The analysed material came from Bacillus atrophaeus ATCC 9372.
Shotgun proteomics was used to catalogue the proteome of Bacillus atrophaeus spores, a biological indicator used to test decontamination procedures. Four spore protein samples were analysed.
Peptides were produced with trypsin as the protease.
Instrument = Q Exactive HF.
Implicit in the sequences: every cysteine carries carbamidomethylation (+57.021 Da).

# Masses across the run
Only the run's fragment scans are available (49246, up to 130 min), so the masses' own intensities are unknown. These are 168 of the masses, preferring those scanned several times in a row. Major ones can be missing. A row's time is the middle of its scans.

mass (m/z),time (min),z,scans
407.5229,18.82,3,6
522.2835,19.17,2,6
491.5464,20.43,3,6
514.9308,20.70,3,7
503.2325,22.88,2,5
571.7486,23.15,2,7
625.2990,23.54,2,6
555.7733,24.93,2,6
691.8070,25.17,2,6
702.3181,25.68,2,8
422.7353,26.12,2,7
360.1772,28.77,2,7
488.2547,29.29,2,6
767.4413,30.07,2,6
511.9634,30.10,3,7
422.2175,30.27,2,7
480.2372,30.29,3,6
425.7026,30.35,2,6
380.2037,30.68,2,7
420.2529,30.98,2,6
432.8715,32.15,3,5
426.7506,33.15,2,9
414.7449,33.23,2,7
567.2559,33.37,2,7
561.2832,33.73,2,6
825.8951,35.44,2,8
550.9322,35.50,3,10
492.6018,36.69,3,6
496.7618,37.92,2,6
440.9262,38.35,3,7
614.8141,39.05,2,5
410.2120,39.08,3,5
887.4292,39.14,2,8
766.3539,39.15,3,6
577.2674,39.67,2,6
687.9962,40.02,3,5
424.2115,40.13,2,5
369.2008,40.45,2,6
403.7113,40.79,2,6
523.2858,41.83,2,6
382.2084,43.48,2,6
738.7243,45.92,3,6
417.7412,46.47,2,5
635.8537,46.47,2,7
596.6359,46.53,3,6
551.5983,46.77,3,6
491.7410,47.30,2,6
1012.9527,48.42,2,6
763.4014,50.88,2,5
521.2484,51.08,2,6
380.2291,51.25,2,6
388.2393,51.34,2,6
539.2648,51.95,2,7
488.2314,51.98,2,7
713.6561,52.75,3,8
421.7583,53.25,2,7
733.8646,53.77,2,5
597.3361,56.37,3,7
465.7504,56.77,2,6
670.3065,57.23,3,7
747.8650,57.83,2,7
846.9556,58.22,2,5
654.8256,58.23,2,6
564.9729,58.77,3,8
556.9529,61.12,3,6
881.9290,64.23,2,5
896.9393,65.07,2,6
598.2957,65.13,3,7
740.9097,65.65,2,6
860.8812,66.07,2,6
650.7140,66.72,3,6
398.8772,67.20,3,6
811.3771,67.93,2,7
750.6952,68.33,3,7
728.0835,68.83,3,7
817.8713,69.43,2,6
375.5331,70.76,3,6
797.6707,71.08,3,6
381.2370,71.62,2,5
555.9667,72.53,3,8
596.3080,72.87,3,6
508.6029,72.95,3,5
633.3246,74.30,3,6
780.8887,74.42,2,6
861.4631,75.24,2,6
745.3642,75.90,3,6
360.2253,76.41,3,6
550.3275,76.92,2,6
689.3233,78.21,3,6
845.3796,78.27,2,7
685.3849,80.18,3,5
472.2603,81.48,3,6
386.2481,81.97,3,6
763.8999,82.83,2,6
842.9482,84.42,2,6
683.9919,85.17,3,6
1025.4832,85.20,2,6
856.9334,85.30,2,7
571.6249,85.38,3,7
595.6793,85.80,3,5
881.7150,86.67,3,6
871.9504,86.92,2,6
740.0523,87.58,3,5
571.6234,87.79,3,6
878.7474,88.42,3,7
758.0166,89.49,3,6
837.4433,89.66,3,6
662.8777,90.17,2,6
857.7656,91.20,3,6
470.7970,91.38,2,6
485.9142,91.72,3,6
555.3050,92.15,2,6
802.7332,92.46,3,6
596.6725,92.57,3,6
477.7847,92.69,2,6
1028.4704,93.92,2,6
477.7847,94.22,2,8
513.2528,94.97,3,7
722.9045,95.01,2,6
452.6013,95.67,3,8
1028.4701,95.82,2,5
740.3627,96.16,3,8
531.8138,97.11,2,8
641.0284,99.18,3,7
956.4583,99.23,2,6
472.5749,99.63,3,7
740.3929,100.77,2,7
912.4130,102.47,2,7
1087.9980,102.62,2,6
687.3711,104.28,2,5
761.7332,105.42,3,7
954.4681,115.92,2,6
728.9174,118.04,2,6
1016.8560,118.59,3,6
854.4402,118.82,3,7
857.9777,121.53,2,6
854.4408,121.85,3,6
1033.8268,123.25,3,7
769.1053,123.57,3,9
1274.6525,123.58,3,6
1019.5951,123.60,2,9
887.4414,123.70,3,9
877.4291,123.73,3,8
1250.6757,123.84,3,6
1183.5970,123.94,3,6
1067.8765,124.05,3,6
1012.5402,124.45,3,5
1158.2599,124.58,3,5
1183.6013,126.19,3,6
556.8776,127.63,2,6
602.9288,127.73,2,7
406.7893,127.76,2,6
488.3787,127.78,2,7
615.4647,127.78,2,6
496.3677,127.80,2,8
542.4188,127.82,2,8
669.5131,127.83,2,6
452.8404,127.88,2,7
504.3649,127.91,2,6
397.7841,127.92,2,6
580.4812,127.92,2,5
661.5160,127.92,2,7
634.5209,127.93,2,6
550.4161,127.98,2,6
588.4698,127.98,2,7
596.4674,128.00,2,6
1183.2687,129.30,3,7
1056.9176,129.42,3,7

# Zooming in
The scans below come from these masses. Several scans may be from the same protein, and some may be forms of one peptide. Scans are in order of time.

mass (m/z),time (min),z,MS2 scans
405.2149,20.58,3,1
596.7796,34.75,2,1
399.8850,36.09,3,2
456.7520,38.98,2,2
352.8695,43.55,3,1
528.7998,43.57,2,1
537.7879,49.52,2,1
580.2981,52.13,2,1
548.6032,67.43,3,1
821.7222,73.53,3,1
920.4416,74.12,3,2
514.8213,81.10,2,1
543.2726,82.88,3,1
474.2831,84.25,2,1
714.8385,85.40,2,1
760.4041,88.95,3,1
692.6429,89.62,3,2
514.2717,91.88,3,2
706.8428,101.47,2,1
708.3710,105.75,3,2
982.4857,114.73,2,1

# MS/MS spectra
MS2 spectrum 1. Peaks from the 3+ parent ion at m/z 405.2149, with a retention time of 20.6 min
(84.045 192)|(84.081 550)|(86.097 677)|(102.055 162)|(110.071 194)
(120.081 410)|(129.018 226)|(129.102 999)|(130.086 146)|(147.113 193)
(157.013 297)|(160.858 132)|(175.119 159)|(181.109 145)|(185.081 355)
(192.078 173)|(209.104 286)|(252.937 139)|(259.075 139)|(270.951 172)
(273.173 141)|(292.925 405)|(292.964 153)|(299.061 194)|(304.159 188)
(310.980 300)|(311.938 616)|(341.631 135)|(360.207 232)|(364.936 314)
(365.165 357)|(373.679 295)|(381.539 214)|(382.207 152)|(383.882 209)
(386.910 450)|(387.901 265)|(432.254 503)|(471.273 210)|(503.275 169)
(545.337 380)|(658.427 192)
Interpretation: AHM[+15.9949]EALLKER, high
Annotation: 175.119 (y1); 304.159 (y2); 432.254 (y3); 545.337 (y4); 273.173 (y4^2); 658.427 (y5); 503.275 (y8^2); 381.539 (y9^3); 209.104 (b2); 471.273 (y8-CH4SO^2); 181.109 (a2); 383.882 (p-CH4SO^3); 84.045 (imm(E-H2O)); 84.081 (imm(K-NH3)); 86.097 (imm(L/I)); 102.055 (imm(E)); 110.071 (imm(H))

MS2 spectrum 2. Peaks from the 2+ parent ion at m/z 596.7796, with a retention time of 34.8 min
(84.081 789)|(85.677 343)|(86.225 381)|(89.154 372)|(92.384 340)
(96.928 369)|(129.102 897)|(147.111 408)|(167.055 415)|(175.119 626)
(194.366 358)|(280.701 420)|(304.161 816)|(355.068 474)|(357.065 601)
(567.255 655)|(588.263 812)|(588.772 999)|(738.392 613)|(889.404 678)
Interpretation: RPNFNMEER, fairly high
Annotation: 175.119 (y1); 304.161 (y2); 889.404 (b7); 588.263 (p-NH3^2)

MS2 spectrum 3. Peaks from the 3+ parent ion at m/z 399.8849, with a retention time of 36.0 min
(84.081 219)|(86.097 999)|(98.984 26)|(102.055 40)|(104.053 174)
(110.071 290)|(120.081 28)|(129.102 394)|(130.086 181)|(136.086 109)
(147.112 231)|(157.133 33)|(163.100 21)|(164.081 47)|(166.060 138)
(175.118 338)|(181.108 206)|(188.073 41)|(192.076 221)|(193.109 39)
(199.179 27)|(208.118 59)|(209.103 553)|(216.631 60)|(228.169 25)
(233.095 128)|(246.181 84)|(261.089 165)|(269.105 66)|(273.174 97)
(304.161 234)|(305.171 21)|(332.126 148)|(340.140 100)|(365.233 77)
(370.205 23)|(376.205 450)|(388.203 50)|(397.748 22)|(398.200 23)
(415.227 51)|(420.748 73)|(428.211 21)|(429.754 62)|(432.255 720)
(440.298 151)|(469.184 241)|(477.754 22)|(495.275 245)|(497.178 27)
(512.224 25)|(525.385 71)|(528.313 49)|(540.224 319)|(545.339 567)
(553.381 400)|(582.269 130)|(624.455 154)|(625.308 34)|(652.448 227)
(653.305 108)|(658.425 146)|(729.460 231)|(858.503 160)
Compared with scan 1, this peptide measures about 15.99 Da lighter. Recurring here: that scan's b2, y1, y2, y3, y4, y4^2 and y5. Moved by the same mass, divided by the ion's charge: scan 1's y8^2 to 495.275, y9^3 to 376.205.
Interpretation: AHMEALLKER, high
Annotation: 175.118 (y1); 304.161 (y2); 432.255 (y3); 216.631 (y3^2); 545.339 (y4); 273.174 (y4^2); 658.425 (y5); 729.460 (y6); 365.233 (y6^2); 858.503 (y7); 429.754 (y7^2); 495.275 (y8^2); 376.205 (y9^3); 209.103 (b2); 340.140 (b3); 469.184 (b4); 540.224 (b5); 653.305 (b6); 415.227 (y3-NH3); 208.118 (y3-NH3^2); 528.313 (y4-NH3); 420.748 (y7-H2O^2); 181.108 (a2); 512.224 (a5); 625.308 (a6); 233.095 (internal-ME-CO); 261.089 (internal-ME); 269.105 (internal-HM); 332.126 (internal-MEA); 84.081 (imm(K-NH3)); 86.097 (imm(L/I)); 102.055 (imm(E)); 104.053 (imm(M)); 110.071 (imm(H))

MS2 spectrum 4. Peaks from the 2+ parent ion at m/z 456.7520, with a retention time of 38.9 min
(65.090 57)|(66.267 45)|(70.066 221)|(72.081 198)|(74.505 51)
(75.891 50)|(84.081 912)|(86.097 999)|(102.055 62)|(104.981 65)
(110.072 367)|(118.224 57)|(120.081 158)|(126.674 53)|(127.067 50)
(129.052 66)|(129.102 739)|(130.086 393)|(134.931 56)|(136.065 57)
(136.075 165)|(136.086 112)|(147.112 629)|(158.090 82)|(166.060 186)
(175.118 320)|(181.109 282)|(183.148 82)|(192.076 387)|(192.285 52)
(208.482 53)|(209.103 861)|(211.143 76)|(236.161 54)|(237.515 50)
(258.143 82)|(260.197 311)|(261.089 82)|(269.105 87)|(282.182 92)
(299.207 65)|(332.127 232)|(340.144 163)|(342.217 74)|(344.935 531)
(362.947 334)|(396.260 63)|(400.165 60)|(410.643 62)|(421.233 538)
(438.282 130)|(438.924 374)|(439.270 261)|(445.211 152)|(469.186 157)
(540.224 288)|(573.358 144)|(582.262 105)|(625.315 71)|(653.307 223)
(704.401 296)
Against scan 3, this peptide measures about 285.14 Da lighter. Recurring here: that scan's b2, b3, b4, b5 and b6. Shifted by that mass: that scan's y3 to 147.112 (y1 here), y4 to 260.197 (y2 here), y7 to 573.358 (y5 here).
Interpretation: AHMEALLK, high
Annotation: 147.112 (y1); 260.197 (y2); 573.358 (y5); 704.401 (y6); 421.233 (y7^2); 209.103 (b2); 340.144 (b3); 469.186 (b4); 540.224 (b5); 653.307 (b6); 129.102 (y1-H2O); 130.086 (y1-NH3); 181.109 (a2); 625.315 (a6); 261.089 (internal-ME); 269.105 (internal-HM); 332.127 (internal-MEA); 445.211 (internal-MEAL); 84.081 (imm(K-NH3)); 86.097 (imm(L/I)); 102.055 (imm(E)); 110.072 (imm(H))

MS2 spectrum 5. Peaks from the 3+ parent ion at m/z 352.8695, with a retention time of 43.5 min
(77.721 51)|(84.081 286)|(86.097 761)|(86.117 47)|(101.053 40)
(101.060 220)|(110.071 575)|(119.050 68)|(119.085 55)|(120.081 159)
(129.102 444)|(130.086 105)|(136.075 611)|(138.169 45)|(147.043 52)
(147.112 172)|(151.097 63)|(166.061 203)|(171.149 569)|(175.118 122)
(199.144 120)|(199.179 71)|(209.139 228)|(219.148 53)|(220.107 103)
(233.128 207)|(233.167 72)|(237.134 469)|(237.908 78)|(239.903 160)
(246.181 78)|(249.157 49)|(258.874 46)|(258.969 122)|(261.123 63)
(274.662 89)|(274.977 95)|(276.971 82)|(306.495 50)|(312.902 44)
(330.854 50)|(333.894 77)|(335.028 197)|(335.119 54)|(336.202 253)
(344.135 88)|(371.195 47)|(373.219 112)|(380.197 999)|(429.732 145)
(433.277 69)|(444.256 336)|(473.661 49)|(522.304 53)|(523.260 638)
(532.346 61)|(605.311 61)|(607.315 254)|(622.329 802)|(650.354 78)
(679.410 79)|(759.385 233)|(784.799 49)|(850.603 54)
Interpretation: VVVHVSNFR, high
Annotation: 175.118 (y1); 523.260 (y4); 622.329 (y5); 759.385 (y6); 380.197 (y6^2); 429.732 (y7^2); 199.144 (b2); 371.195 (y6-H2O^2); 171.149 (a2); 336.202 (internal-VVH); 110.071 (imm(H)); 120.081 (imm(F))

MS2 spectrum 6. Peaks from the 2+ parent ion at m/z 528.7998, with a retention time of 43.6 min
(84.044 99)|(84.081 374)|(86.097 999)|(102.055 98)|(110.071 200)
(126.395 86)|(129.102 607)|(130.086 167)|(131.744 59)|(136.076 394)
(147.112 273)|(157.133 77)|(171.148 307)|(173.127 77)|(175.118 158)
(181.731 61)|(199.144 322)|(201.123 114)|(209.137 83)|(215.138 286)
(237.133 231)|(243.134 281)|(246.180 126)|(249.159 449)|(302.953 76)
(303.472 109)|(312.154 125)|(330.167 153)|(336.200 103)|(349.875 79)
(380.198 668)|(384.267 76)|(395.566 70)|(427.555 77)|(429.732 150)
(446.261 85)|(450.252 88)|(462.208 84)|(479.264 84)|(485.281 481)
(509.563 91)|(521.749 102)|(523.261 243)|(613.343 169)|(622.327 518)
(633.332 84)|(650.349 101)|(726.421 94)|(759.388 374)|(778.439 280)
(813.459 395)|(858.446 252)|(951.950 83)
The same neutral mass as scan 5, at another charge and at about the same time. Shared peaks include that scan's b2, y1, y4, y5, y6, y6^2 and y7^2.
Interpretation: VVVHVSNFR, high
Annotation: 175.118 (y1); 523.261 (y4); 622.327 (y5); 759.388 (y6); 380.198 (y6^2); 429.732 (y7^2); 479.264 (y8^2); 199.144 (b2); 171.148 (a2); 336.200 (internal-VVH); 110.071 (imm(H))

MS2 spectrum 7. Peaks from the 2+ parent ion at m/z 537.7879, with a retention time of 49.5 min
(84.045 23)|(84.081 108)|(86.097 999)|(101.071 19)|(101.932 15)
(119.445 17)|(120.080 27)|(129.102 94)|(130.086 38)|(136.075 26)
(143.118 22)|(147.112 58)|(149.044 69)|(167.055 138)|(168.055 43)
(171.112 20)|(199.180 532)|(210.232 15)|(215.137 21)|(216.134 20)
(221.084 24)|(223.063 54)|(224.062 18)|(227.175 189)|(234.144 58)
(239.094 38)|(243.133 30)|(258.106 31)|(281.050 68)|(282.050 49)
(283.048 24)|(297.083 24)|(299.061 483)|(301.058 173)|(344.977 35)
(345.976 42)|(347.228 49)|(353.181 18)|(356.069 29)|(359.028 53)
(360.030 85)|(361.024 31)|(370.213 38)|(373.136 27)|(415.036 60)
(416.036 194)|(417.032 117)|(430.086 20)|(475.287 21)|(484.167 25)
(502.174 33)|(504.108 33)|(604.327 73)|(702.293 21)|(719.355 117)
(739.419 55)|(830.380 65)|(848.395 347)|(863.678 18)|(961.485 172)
Interpretation: ILEDEQLSK, high
Annotation: 147.112 (y1); 234.144 (y2); 347.228 (y3); 475.287 (y4); 604.327 (y5); 719.355 (y6); 848.395 (y7); 961.485 (y8); 227.175 (b2); 129.102 (y1-H2O); 130.086 (y1-NH3); 216.134 (y2-H2O); 830.380 (y7-H2O); 199.180 (a2); 215.137 (internal-LE-CO); 243.133 (internal-LE); 258.106 (internal-EQ); 373.136 (internal-DEQ); 502.174 (internal-EDEQ); 84.045 (imm(E-H2O)); 84.081 (imm(K-NH3)); 86.097 (imm(L/I)); 101.071 (imm(Q))

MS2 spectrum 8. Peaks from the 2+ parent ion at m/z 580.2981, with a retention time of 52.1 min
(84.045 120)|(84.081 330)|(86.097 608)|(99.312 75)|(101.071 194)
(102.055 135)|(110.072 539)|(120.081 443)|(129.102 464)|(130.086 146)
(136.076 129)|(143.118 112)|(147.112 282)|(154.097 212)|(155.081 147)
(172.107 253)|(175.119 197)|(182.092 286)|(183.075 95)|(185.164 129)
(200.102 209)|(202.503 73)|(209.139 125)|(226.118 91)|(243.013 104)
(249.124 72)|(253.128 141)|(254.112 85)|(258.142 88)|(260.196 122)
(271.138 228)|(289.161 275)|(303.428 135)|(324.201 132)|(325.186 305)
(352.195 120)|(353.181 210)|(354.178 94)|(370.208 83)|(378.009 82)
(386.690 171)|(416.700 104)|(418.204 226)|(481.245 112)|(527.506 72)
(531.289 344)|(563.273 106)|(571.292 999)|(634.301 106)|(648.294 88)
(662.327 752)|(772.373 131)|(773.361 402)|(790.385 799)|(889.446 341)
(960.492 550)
Interpretation: QAAVQMIENR, high
Annotation: 175.119 (y1); 289.161 (y2); 418.204 (y3); 531.289 (y4); 662.327 (y5); 790.385 (y6); 889.446 (y7); 960.492 (y8); 200.102 (b2); 271.138 (b3); 370.208 (b4); 772.373 (y6-H2O); 773.361 (y6-NH3); 386.690 (y6-H2O^2); 182.092 (b2-H2O); 183.075 (b2-NH3); 253.128 (b3-H2O); 254.112 (b3-NH3); 352.195 (b4-H2O); 353.181 (b4-NH3); 481.245 (b5-NH3); 101.071 (a1); 172.107 (a2); 571.292 (p-H2O^2); 84.045 (imm(E-H2O)); 86.097 (imm(L/I)); 102.055 (imm(E))

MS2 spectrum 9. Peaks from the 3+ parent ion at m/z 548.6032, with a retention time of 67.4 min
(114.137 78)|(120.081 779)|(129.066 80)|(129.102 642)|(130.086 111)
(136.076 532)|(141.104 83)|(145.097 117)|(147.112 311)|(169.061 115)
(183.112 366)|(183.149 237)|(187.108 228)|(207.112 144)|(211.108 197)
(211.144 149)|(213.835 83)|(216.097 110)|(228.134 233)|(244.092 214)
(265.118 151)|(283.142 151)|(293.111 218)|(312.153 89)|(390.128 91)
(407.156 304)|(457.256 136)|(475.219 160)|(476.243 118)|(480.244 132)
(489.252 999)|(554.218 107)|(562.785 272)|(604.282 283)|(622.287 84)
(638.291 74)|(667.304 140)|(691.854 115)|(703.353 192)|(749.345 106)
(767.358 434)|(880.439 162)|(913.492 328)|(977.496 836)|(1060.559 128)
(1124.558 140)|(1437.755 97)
Interpretation: LNEYFPIEEM[+15.9949]KSK, high
Annotation: 147.112 (y1); 767.358 (y6); 880.439 (y7); 977.496 (y8); 489.252 (y8^2); 1124.558 (y9); 562.785 (y9^2); 228.134 (b2); 667.304 (b5); 749.345 (b12^2); 129.102 (y1-H2O); 130.086 (y1-NH3); 913.492 (y8-CH4SO); 480.244 (y8-H2O^2); 1060.559 (y9-CH4SO); 211.108 (b2-NH3); 183.149 (internal-PI-CO); 211.144 (internal-PI); 216.097 (internal-NE-CO); 244.092 (internal-NE); 265.118 (internal-EY-CO); 293.111 (internal-EY); 407.156 (internal-NEY); 120.081 (imm(F)); 136.076 (imm(Y))

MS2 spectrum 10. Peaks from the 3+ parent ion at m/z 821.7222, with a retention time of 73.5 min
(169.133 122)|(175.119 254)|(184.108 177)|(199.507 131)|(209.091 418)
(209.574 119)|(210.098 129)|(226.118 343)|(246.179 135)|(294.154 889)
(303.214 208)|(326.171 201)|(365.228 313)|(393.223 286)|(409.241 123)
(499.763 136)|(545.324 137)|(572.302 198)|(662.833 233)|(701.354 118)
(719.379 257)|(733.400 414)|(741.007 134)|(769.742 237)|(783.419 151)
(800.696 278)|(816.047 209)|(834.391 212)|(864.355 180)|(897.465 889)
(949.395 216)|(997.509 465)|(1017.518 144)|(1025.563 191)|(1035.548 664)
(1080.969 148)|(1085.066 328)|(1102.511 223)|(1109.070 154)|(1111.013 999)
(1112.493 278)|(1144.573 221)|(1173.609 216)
Interpretation: NKPILLEVEPVDEDDADTEKR + a calcium ion in place of two protons (+37.947 Da) (site open), low
Annotation: 175.119 (y1); 303.214 (y2); 719.379 (y6); 834.391 (y7); 949.395 (y16^2); 1111.013 (y19^2); 741.007 (y19^3); 1080.969 (b19^2); 701.354 (y6-H2O); 1102.511 (y19-NH3^2); 226.118 (b2-NH3); 816.047 (p-NH3^3); 326.171 (internal-VEP)

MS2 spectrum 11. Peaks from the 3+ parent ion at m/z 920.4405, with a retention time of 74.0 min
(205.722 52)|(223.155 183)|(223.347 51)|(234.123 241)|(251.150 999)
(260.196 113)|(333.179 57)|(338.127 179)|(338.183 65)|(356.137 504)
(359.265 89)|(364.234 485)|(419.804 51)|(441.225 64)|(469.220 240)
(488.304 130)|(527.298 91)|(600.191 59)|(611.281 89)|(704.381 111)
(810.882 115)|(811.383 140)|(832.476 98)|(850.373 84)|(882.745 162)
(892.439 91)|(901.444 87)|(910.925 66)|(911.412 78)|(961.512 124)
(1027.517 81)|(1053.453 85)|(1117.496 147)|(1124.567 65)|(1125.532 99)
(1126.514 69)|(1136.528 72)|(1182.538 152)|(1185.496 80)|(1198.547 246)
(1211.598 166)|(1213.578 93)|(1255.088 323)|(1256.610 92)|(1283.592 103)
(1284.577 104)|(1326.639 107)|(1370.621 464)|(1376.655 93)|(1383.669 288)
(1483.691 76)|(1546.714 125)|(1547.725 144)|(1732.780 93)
Interpretation: IHIYKDEQWYGDSYEKTDEVLK, fairly high
Annotation: 260.196 (y2); 359.265 (y3); 488.304 (y4); 704.381 (y6); 832.476 (y7); 961.512 (y8); 1124.567 (y9); 1211.598 (y10); 1326.639 (y11); 1383.669 (y12); 1546.714 (y13); 1732.780 (y14); 1198.547 (y19^2); 1255.088 (y20^2); 882.745 (y21^3); 251.150 (b2); 364.234 (b3); 527.298 (b4); 1027.517 (b8); 1213.578 (b9); 1376.655 (b10); 1136.528 (b18^2); 441.225 (b7-H2O^2); 223.155 (a2); 1547.725 (y13+i)
Probable co-eluting peptide: MSHISTGGGASLEFMEGK, 2+, precursor 919.92. Ions: 333.179 (y3); 356.137 (b3); 469.220 (b4); 611.281 (y5); 1182.538 (y12); 1283.592 (y13); 1370.621 (y14)

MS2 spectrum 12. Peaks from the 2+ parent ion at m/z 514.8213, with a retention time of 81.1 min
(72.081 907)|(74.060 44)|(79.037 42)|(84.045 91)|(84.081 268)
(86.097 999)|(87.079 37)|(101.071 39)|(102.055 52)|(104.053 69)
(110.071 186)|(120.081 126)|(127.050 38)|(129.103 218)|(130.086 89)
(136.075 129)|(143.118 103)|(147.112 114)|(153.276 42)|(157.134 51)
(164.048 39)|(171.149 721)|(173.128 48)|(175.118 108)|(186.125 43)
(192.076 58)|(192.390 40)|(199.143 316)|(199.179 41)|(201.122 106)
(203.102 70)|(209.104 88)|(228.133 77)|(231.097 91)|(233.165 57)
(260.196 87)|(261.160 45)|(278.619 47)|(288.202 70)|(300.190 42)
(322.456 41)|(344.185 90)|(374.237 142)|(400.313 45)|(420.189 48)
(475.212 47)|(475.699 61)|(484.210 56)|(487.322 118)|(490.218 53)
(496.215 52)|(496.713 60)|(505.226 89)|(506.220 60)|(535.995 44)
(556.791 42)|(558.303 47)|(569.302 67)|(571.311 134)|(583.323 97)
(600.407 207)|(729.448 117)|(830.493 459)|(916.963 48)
Interpretation: VVTEIINLK, high
Annotation: 147.112 (y1); 260.196 (y2); 374.237 (y3); 487.322 (y4); 600.407 (y5); 729.448 (y6); 830.493 (y7); 199.143 (b2); 300.190 (b3); 129.103 (y1-H2O); 130.086 (y1-NH3); 171.149 (a2); 173.128 (internal-VT-CO); 201.122 (internal-VT); 203.102 (internal-TE-CO); 228.133 (internal-IN); 231.097 (internal-TE); 72.081 (imm(V)); 74.060 (imm(T)); 84.045 (imm(E-H2O)); 84.081 (imm(K-NH3)); 86.097 (imm(L/I)); 102.055 (imm(E))

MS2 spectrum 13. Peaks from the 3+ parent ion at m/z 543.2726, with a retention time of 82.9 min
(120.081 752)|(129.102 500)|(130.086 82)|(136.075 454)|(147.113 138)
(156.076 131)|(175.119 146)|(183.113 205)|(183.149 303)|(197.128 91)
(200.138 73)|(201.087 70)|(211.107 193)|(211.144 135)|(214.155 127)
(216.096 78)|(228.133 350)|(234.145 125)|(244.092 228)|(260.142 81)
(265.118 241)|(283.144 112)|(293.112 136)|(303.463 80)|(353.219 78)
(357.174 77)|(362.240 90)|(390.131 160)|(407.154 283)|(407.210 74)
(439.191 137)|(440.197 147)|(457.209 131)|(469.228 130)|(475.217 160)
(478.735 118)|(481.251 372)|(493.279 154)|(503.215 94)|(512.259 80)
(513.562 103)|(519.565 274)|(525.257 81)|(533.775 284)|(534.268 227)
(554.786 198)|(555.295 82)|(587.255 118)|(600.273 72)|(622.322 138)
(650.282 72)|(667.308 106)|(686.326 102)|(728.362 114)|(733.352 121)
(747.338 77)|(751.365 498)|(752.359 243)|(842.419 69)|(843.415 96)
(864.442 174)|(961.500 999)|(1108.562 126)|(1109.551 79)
Compared with scan 9, the neutral mass is about 15.99 Da lighter. Recurring here: scan 9's b2, b5 and y1. Shifted by that mass, divided by the ion's charge: scan 9's y6 to 751.365, y7 to 864.442, y8 to 961.500, y8^2 to 481.251, y9 to 1108.562.
Interpretation: LNEYFPIEEMKSK, high
Annotation: 147.113 (y1); 234.145 (y2); 362.240 (y3); 493.279 (y4); 622.322 (y5); 751.365 (y6); 864.442 (y7); 961.500 (y8); 481.251 (y8^2); 1108.562 (y9); 554.786 (y9^2); 228.133 (b2); 357.174 (b3); 667.308 (b5); 129.102 (y1-H2O); 130.086 (y1-NH3); 733.352 (y6-H2O); 211.107 (b2-NH3); 503.215 (b4-NH3); 650.282 (b5-NH3); 747.338 (b6-NH3); 200.138 (a2); 183.149 (internal-PI-CO); 211.144 (internal-PI); 216.096 (internal-NE-CO); 244.092 (internal-NE); 260.142 (internal-MK); 265.118 (internal-EY-CO); 293.112 (internal-EY); 390.131 (internal-EEM); 407.154 (internal-NEY); 469.228 (internal-PIEE); 728.362 (internal-PIEEMK); 120.081 (imm(F)); 136.075 (imm(Y))

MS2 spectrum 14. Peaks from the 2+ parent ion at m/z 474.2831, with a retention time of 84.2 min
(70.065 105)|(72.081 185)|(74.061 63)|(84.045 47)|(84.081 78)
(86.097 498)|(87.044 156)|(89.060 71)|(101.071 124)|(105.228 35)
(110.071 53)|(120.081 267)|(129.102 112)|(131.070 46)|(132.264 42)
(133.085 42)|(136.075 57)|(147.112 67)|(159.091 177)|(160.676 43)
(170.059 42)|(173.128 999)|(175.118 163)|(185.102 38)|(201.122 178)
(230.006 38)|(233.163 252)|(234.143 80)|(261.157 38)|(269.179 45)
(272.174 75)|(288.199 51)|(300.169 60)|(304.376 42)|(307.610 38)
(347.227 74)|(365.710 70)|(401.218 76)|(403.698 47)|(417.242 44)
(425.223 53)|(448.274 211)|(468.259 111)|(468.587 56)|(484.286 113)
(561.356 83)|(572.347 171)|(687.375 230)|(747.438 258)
Interpretation: TVWITLSK, high
Annotation: 147.112 (y1); 234.143 (y2); 347.227 (y3); 448.274 (y4); 561.356 (y5); 747.438 (y6); 201.122 (b2); 129.102 (y1-H2O); 272.174 (y5-H2O^2); 365.710 (y6-NH3^2); 74.061 (a1); 173.128 (a2); 300.169 (internal-WI); 401.218 (internal-WIT); 72.081 (imm(V)); 84.081 (imm(K-NH3)); 86.097 (imm(L/I)); 159.091 (imm(W))

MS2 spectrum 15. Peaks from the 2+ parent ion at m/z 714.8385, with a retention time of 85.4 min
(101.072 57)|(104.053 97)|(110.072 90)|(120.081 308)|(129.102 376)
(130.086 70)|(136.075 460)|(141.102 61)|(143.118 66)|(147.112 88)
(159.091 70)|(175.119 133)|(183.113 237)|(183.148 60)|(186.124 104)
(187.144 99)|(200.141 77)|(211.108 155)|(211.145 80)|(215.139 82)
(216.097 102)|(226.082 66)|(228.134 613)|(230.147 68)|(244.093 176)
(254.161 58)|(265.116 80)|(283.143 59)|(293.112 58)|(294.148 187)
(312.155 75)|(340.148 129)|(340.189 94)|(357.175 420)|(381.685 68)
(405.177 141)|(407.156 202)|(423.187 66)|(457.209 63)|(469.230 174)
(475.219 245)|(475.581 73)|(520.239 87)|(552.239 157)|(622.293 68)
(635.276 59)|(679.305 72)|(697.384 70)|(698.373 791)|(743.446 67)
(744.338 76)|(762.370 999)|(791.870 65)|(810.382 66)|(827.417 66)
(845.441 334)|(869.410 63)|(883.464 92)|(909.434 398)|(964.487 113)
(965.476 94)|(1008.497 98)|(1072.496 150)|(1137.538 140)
Compared with scan 9, the neutral mass is about 215.13 Da lighter. Shared peaks include that scan's b2 and y1. Shifted by that mass, divided by the ion's charge: that scan's y6 to 552.239 (y4 here), y8 to 762.370 (y6 here), y8^2 to 381.685 (y6^2 here), y9 to 909.434 (y7 here).
Interpretation: LNEYFPIEEM[+15.9949]K, high
Annotation: 147.112 (y1); 294.148 (y2); 423.187 (y3); 552.239 (y4); 762.370 (y6); 381.685 (y6^2); 909.434 (y7); 1072.496 (y8); 228.134 (b2); 357.175 (b3); 520.239 (b4); 129.102 (y1-H2O); 130.086 (y1-NH3); 230.147 (y2-CH4SO); 405.177 (y3-H2O); 698.373 (y6-CH4SO); 845.441 (y7-CH4SO); 1008.497 (y8-CH4SO); 1137.538 (y9-CH4SO); 211.108 (b2-NH3); 340.148 (b3-NH3); 200.141 (a2); 183.148 (internal-PI-CO); 211.145 (internal-PI); 216.097 (internal-NE-CO); 226.082 (internal-NE-H2O); 244.093 (internal-NE); 265.116 (internal-EY-CO); 293.112 (internal-EY); 407.156 (internal-NEY); 469.230 (internal-PIEE); 104.053 (imm(M)); 120.081 (imm(F)); 136.075 (imm(Y))

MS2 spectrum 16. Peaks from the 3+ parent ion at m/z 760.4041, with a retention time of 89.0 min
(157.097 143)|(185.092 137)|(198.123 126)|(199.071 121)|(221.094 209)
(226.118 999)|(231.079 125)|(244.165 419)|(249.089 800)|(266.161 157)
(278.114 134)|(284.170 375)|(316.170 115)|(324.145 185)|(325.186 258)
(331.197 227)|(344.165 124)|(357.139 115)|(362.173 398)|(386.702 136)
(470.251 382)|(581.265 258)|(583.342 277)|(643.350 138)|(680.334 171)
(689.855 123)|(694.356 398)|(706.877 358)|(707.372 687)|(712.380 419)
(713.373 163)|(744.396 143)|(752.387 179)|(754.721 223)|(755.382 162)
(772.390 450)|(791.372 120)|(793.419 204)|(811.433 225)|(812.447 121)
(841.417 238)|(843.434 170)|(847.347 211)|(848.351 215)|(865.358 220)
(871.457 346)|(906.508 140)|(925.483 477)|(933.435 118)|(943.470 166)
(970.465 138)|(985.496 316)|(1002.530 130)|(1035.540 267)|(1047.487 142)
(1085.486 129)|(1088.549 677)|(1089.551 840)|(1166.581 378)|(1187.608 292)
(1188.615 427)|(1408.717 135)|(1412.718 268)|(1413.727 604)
Interpretation: RSLATNEVNKMEILYWSPK, fairly high
Annotation: 244.165 (y2); 331.197 (y3); 680.334 (y5); 793.419 (y6); 906.508 (y7); 1035.540 (y8); 1166.581 (y9); 1408.717 (y11); 643.350 (b6); 772.390 (b7); 386.702 (b7^2); 871.457 (b8); 985.496 (b9); 157.097 (y3-H2O^2); 744.396 (a7); 754.721 (p-NH3^3)
Probable co-eluting peptide: M[+15.9949]TIETGSEPQVYNVEIWHK, 3+, precursor 759.70. Ions: 249.089 (b2); 284.170 (y2); 362.173 (b3); 470.251 (y3); 865.358 (b8); 925.483 (y7); 1088.549 (y8); 1187.608 (y9); 1412.718 (y11)

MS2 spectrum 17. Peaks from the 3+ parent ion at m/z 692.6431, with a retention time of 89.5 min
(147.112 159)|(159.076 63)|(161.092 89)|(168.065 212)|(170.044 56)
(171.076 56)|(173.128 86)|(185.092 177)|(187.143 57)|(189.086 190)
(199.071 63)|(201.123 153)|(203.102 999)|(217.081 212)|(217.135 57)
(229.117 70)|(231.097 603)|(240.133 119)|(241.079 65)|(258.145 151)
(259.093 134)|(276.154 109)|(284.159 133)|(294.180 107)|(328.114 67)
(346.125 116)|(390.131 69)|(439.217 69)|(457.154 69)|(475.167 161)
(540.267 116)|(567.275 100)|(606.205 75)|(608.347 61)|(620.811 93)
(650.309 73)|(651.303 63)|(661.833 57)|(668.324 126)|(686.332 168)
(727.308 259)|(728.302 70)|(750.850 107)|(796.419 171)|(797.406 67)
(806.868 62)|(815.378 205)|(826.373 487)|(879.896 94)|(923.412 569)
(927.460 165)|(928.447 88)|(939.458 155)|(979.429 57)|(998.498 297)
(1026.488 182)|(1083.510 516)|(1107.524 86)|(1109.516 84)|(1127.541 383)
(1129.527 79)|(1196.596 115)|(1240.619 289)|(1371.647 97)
Interpretation: TESEEEMLEAMKQTYEK, high
Annotation: 147.112 (y1); 276.154 (y2); 439.217 (y3); 540.267 (y4); 668.324 (y5); 796.419 (y6); 927.460 (y7); 998.498 (y8); 1127.541 (y9); 1240.619 (y10); 620.811 (y10^2); 1371.647 (y11); 686.332 (y11^2); 750.850 (y12^2); 815.378 (y13^2); 879.896 (y14^2); 923.412 (y15^2); 231.097 (b2); 258.145 (y2-H2O); 650.309 (y5-H2O); 651.303 (y5-NH3); 1109.516 (y9-H2O); 806.868 (y13-NH3^2); 979.429 (y16-NH3^2); 203.102 (a2); 189.086 (internal-ES-CO); 199.071 (internal-ES-H2O); 217.081 (internal-ES); 241.079 (internal-EE-H2O); 259.093 (internal-EE); 328.114 (internal-ESE-H2O); 346.125 (internal-ESE); 390.131 (internal-EEM); 475.167 (internal-ESEE)

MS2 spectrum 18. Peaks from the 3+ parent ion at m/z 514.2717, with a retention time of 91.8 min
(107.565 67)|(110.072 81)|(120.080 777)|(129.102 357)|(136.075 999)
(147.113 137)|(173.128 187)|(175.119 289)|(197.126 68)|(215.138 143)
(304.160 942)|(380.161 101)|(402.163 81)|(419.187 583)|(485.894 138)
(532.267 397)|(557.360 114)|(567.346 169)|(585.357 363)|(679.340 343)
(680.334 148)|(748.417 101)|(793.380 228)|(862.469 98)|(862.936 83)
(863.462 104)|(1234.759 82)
Interpretation: KIETIYNFIDER, high
Annotation: 175.119 (y1); 304.160 (y2); 419.187 (y3); 532.267 (y4); 679.340 (y5); 793.380 (y6); 585.357 (b5); 748.417 (b6); 862.469 (b7); 402.163 (y3-NH3); 567.346 (b5-H2O); 557.360 (a5); 197.126 (internal-TI-H2O); 215.138 (internal-TI); 120.080 (imm(F)); 136.075 (imm(Y))

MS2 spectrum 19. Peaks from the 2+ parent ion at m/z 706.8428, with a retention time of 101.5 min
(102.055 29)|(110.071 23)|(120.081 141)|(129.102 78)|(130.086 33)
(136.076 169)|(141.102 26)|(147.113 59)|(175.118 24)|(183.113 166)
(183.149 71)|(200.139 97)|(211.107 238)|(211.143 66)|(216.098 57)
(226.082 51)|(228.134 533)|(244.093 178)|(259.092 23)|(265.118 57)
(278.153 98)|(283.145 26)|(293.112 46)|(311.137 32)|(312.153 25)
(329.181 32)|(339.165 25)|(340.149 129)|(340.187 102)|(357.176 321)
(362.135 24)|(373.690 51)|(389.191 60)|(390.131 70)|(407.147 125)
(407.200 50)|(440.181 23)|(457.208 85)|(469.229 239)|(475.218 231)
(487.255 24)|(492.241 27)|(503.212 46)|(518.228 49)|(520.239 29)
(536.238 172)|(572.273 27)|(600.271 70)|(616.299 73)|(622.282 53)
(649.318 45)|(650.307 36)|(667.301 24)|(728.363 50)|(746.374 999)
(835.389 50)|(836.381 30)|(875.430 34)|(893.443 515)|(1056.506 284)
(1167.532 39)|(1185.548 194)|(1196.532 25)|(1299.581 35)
Compared with scan 15, the neutral mass is about 15.99 Da lighter. Recurring here: scan 15's b2, b3, b4 and y1. Shifted by that mass, divided by the ion's charge: that scan's y2 to 278.153, y3 to 407.200, y4 to 536.238, y6 to 746.374, y6^2 to 373.690.
Interpretation: LNEYFPIEEMK, high
Annotation: 147.113 (y1); 278.153 (y2); 407.200 (y3); 536.238 (y4); 649.318 (y5); 746.374 (y6); 373.690 (y6^2); 893.443 (y7); 1056.506 (y8); 1185.548 (y9); 1299.581 (y10); 228.134 (b2); 357.176 (b3); 520.239 (b4); 129.102 (y1-H2O); 130.086 (y1-NH3); 518.228 (y4-H2O); 728.363 (y6-H2O); 875.430 (y7-H2O); 1167.532 (y9-H2O); 211.107 (b2-NH3); 339.165 (b3-H2O); 340.149 (b3-NH3); 503.212 (b4-NH3); 200.139 (a2); 329.181 (a3); 492.241 (a4); 183.149 (internal-PI-CO); 211.143 (internal-PI); 216.098 (internal-NE-CO); 226.082 (internal-NE-H2O); 244.093 (internal-NE); 259.092 (internal-EE); 265.118 (internal-EY-CO); 283.145 (internal-YF-CO); 293.112 (internal-EY); 311.137 (internal-YF); 340.187 (internal-PIE); 390.131 (internal-EEM); 440.181 (internal-EYF); 469.229 (internal-PIEE); 487.255 (internal-FPIE); 600.271 (internal-PIEEM); 102.055 (imm(E)); 120.081 (imm(F)); 136.076 (imm(Y))

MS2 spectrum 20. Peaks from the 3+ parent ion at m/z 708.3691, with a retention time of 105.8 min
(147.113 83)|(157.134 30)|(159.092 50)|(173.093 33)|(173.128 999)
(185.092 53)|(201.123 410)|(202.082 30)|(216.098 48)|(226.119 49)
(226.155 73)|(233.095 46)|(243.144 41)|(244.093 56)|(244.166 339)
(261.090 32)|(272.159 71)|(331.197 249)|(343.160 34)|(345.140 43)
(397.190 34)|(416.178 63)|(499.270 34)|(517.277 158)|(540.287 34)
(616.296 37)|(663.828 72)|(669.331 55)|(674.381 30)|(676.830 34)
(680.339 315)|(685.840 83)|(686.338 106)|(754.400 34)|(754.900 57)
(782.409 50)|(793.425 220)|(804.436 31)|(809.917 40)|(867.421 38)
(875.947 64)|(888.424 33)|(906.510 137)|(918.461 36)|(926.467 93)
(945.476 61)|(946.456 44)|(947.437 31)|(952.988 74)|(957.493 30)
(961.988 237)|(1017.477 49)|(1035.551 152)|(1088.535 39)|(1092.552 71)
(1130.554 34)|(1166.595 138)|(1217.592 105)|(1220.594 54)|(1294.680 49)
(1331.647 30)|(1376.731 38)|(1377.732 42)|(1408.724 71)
Relative to scan 16, the neutral mass is about 156.11 Da lighter. Recurring here: scan 16's y2, y3, y5, y6, y7, y8, y9 and y11. Moved by the same mass: that scan's b7 to 616.296 (b6 here).
Interpretation: SLATNEVNKMEILYWSPK, high
Annotation: 147.113 (y1); 244.166 (y2); 331.197 (y3); 517.277 (y4); 680.339 (y5); 793.425 (y6); 906.510 (y7); 1035.551 (y8); 1166.595 (y9); 1294.680 (y10); 1408.724 (y11); 754.400 (y12^2); 875.947 (y14^2); 926.467 (y15^2); 961.988 (y16^2); 201.123 (b2); 272.159 (b3); 616.296 (b6); 957.493 (b9); 1088.535 (b10); 1217.592 (b11); 226.155 (y2-H2O); 499.270 (y4-H2O); 809.917 (y13-H2O^2); 867.421 (y14-NH3^2); 952.988 (y16-H2O^2); 888.424 (b15-NH3^2); 173.128 (a2); 173.093 (internal-AT); 185.092 (internal-SP); 216.098 (internal-TN); 243.144 (internal-NK); 244.093 (internal-NE); 343.160 (internal-NEV); 345.140 (internal-TNE); 416.178 (internal-ATNE); 159.092 (imm(W)); 754.900 (y12^2+i)
Probable co-eluting peptide: EMTVSNIQQFYLEVHER, 3+, precursor 708.35. Ions: 261.090 (b2); 540.287 (y4); 669.331 (y5); 945.476 (y7); 1092.552 (y8)

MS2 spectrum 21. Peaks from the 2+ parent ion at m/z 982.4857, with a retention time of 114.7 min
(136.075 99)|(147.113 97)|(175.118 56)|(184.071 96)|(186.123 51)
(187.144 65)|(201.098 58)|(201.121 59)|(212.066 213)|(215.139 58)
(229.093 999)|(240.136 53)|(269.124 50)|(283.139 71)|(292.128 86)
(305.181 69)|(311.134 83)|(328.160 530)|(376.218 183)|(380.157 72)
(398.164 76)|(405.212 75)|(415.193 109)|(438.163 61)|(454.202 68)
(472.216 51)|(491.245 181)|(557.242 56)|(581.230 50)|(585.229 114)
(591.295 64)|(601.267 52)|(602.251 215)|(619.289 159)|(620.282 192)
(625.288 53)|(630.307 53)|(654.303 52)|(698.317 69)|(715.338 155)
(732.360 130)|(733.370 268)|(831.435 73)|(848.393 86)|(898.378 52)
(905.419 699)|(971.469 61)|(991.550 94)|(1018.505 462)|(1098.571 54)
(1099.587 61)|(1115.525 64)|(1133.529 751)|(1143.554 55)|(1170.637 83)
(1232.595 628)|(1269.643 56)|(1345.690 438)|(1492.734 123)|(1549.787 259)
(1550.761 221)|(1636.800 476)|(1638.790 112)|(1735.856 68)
Interpretation: NNVSGFLVDIGDIEDASAK, high
Annotation: 147.113 (y1); 305.181 (y3); 376.218 (y4); 491.245 (y5); 620.282 (y6); 733.370 (y7); 848.393 (y8); 905.419 (y9); 1018.505 (y10); 1133.529 (y11); 1232.595 (y12); 1345.690 (y13); 1492.734 (y14); 1549.787 (y15); 1636.800 (y16); 1735.856 (y17); 229.093 (b2); 328.160 (b3); 415.193 (b4); 472.216 (b5); 619.289 (b6); 732.360 (b7); 831.435 (b8); 201.121 (y2-NH3); 1115.525 (y11-H2O); 212.066 (b2-NH3); 311.134 (b3-NH3); 398.164 (b4-NH3); 454.202 (b5-H2O); 601.267 (b6-H2O); 602.251 (b6-NH3); 715.338 (b7-NH3); 1098.571 (b11-H2O); 201.098 (a2); 292.128 (internal-SGF); 405.212 (internal-SGFL)

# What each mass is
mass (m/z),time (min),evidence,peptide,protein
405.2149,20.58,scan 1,AHM[+15.9949]EALLKER,Thiol oxidation management factor putative acetyltransferase (A0ABN3Z6Q2)
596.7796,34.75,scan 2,RPNFNMEER,fbp
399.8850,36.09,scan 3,AHMEALLKER,Thiol oxidation management factor putative acetyltransferase (A0ABN3Z6Q2)
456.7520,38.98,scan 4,AHMEALLK,Thiol oxidation management factor putative acetyltransferase (A0ABN3Z6Q2)
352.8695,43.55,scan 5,VVVHVSNFR,N-acetyl-alpha-D-glucosaminyl L-malate synthase BshA (A0ABM5LXX0)
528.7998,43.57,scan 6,VVVHVSNFR,N-acetyl-alpha-D-glucosaminyl L-malate synthase BshA (A0ABM5LXX0)
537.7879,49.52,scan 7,ILEDEQLSK,N-acetyl-alpha-D-glucosaminyl L-malate synthase BshA (A0ABM5LXX0)
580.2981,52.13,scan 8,QAAVQMIENR,Transcriptional regulator (MarR family) protein (A0ABM5M2I0)
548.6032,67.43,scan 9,LNEYFPIEEM[+15.9949]KSK,Thiol oxidation management factor putative acetyltransferase (A0ABN3Z6Q2)
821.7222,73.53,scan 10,"NKPILLEVEPVDEDDADTEKR, carrying a calcium ion in place of two protons (+37.947 Da) at an undetermined site (only a guess)","Thiol oxidation management factor putative acetyltransferase (A0ABN3Z6Q2), if the peptide is right"
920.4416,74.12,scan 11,IHIYKDEQWYGDSYEKTDEVLK,Thiol oxidation management factor putative acetyltransferase (A0ABN3Z6Q2)
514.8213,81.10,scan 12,VVTEIINLK,fbp
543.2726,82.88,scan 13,LNEYFPIEEMKSK,Thiol oxidation management factor putative acetyltransferase (A0ABN3Z6Q2)
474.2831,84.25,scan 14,TVWITLSK,Transcriptional regulator (MarR family) protein (A0ABM5M2I0)
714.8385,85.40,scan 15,LNEYFPIEEM[+15.9949]K,Thiol oxidation management factor putative acetyltransferase (A0ABN3Z6Q2)
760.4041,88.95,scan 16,RSLATNEVNKMEILYWSPK,Thiol oxidation management factor putative acetyltransferase (A0ABN3Z6Q2)
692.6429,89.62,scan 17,TESEEEMLEAMKQTYEK,Thiol oxidation management factor putative acetyltransferase (A0ABN3Z6Q2)
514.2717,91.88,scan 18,KIETIYNFIDER,N-acetyl-alpha-D-glucosaminyl L-malate synthase BshA (A0ABM5LXX0)
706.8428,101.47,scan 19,LNEYFPIEEMK,Thiol oxidation management factor putative acetyltransferase (A0ABN3Z6Q2)
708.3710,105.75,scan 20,SLATNEVNKMEILYWSPK,Thiol oxidation management factor putative acetyltransferase (A0ABN3Z6Q2)
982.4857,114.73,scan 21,NNVSGFLVDIGDIEDASAK,N-acetyl-alpha-D-glucosaminyl L-malate synthase BshA (A0ABM5LXX0)

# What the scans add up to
- Scans 1, 3, 4, 9, 11, 13, 15, 16, 17, 19 and 20: 8 peptides of Thiol oxidation management factor putative acetyltransferase (BATR1942_03385, A0ABN3Z6Q2). These scans cover residues 7-29 and 120-177 of its 192 residues. Scan 10 may belong here too.
- Scans 2 and 12: 2 peptides of Fructose-1,6-bisphosphatase class 3 (fbp, A0ABN3ZEW6). These scans cover residues 19-27 and 320-328 of its 641 residues.
- Scans 5, 6, 7, 18 and 21: 4 peptides of N-acetyl-alpha-D-glucosaminyl L-malate synthase BshA (BATR1942_09095, A0ABM5LXX0). These scans cover residues 168-179, 201-209, 313-331 and 335-343 of its 377 residues.
- Scans 8 and 14: 2 peptides of Transcriptional regulator (MarR family) protein (BATR1942_16740, A0ABM5M2I0). These scans cover residues 91-98 and 102-111 of its 139 residues.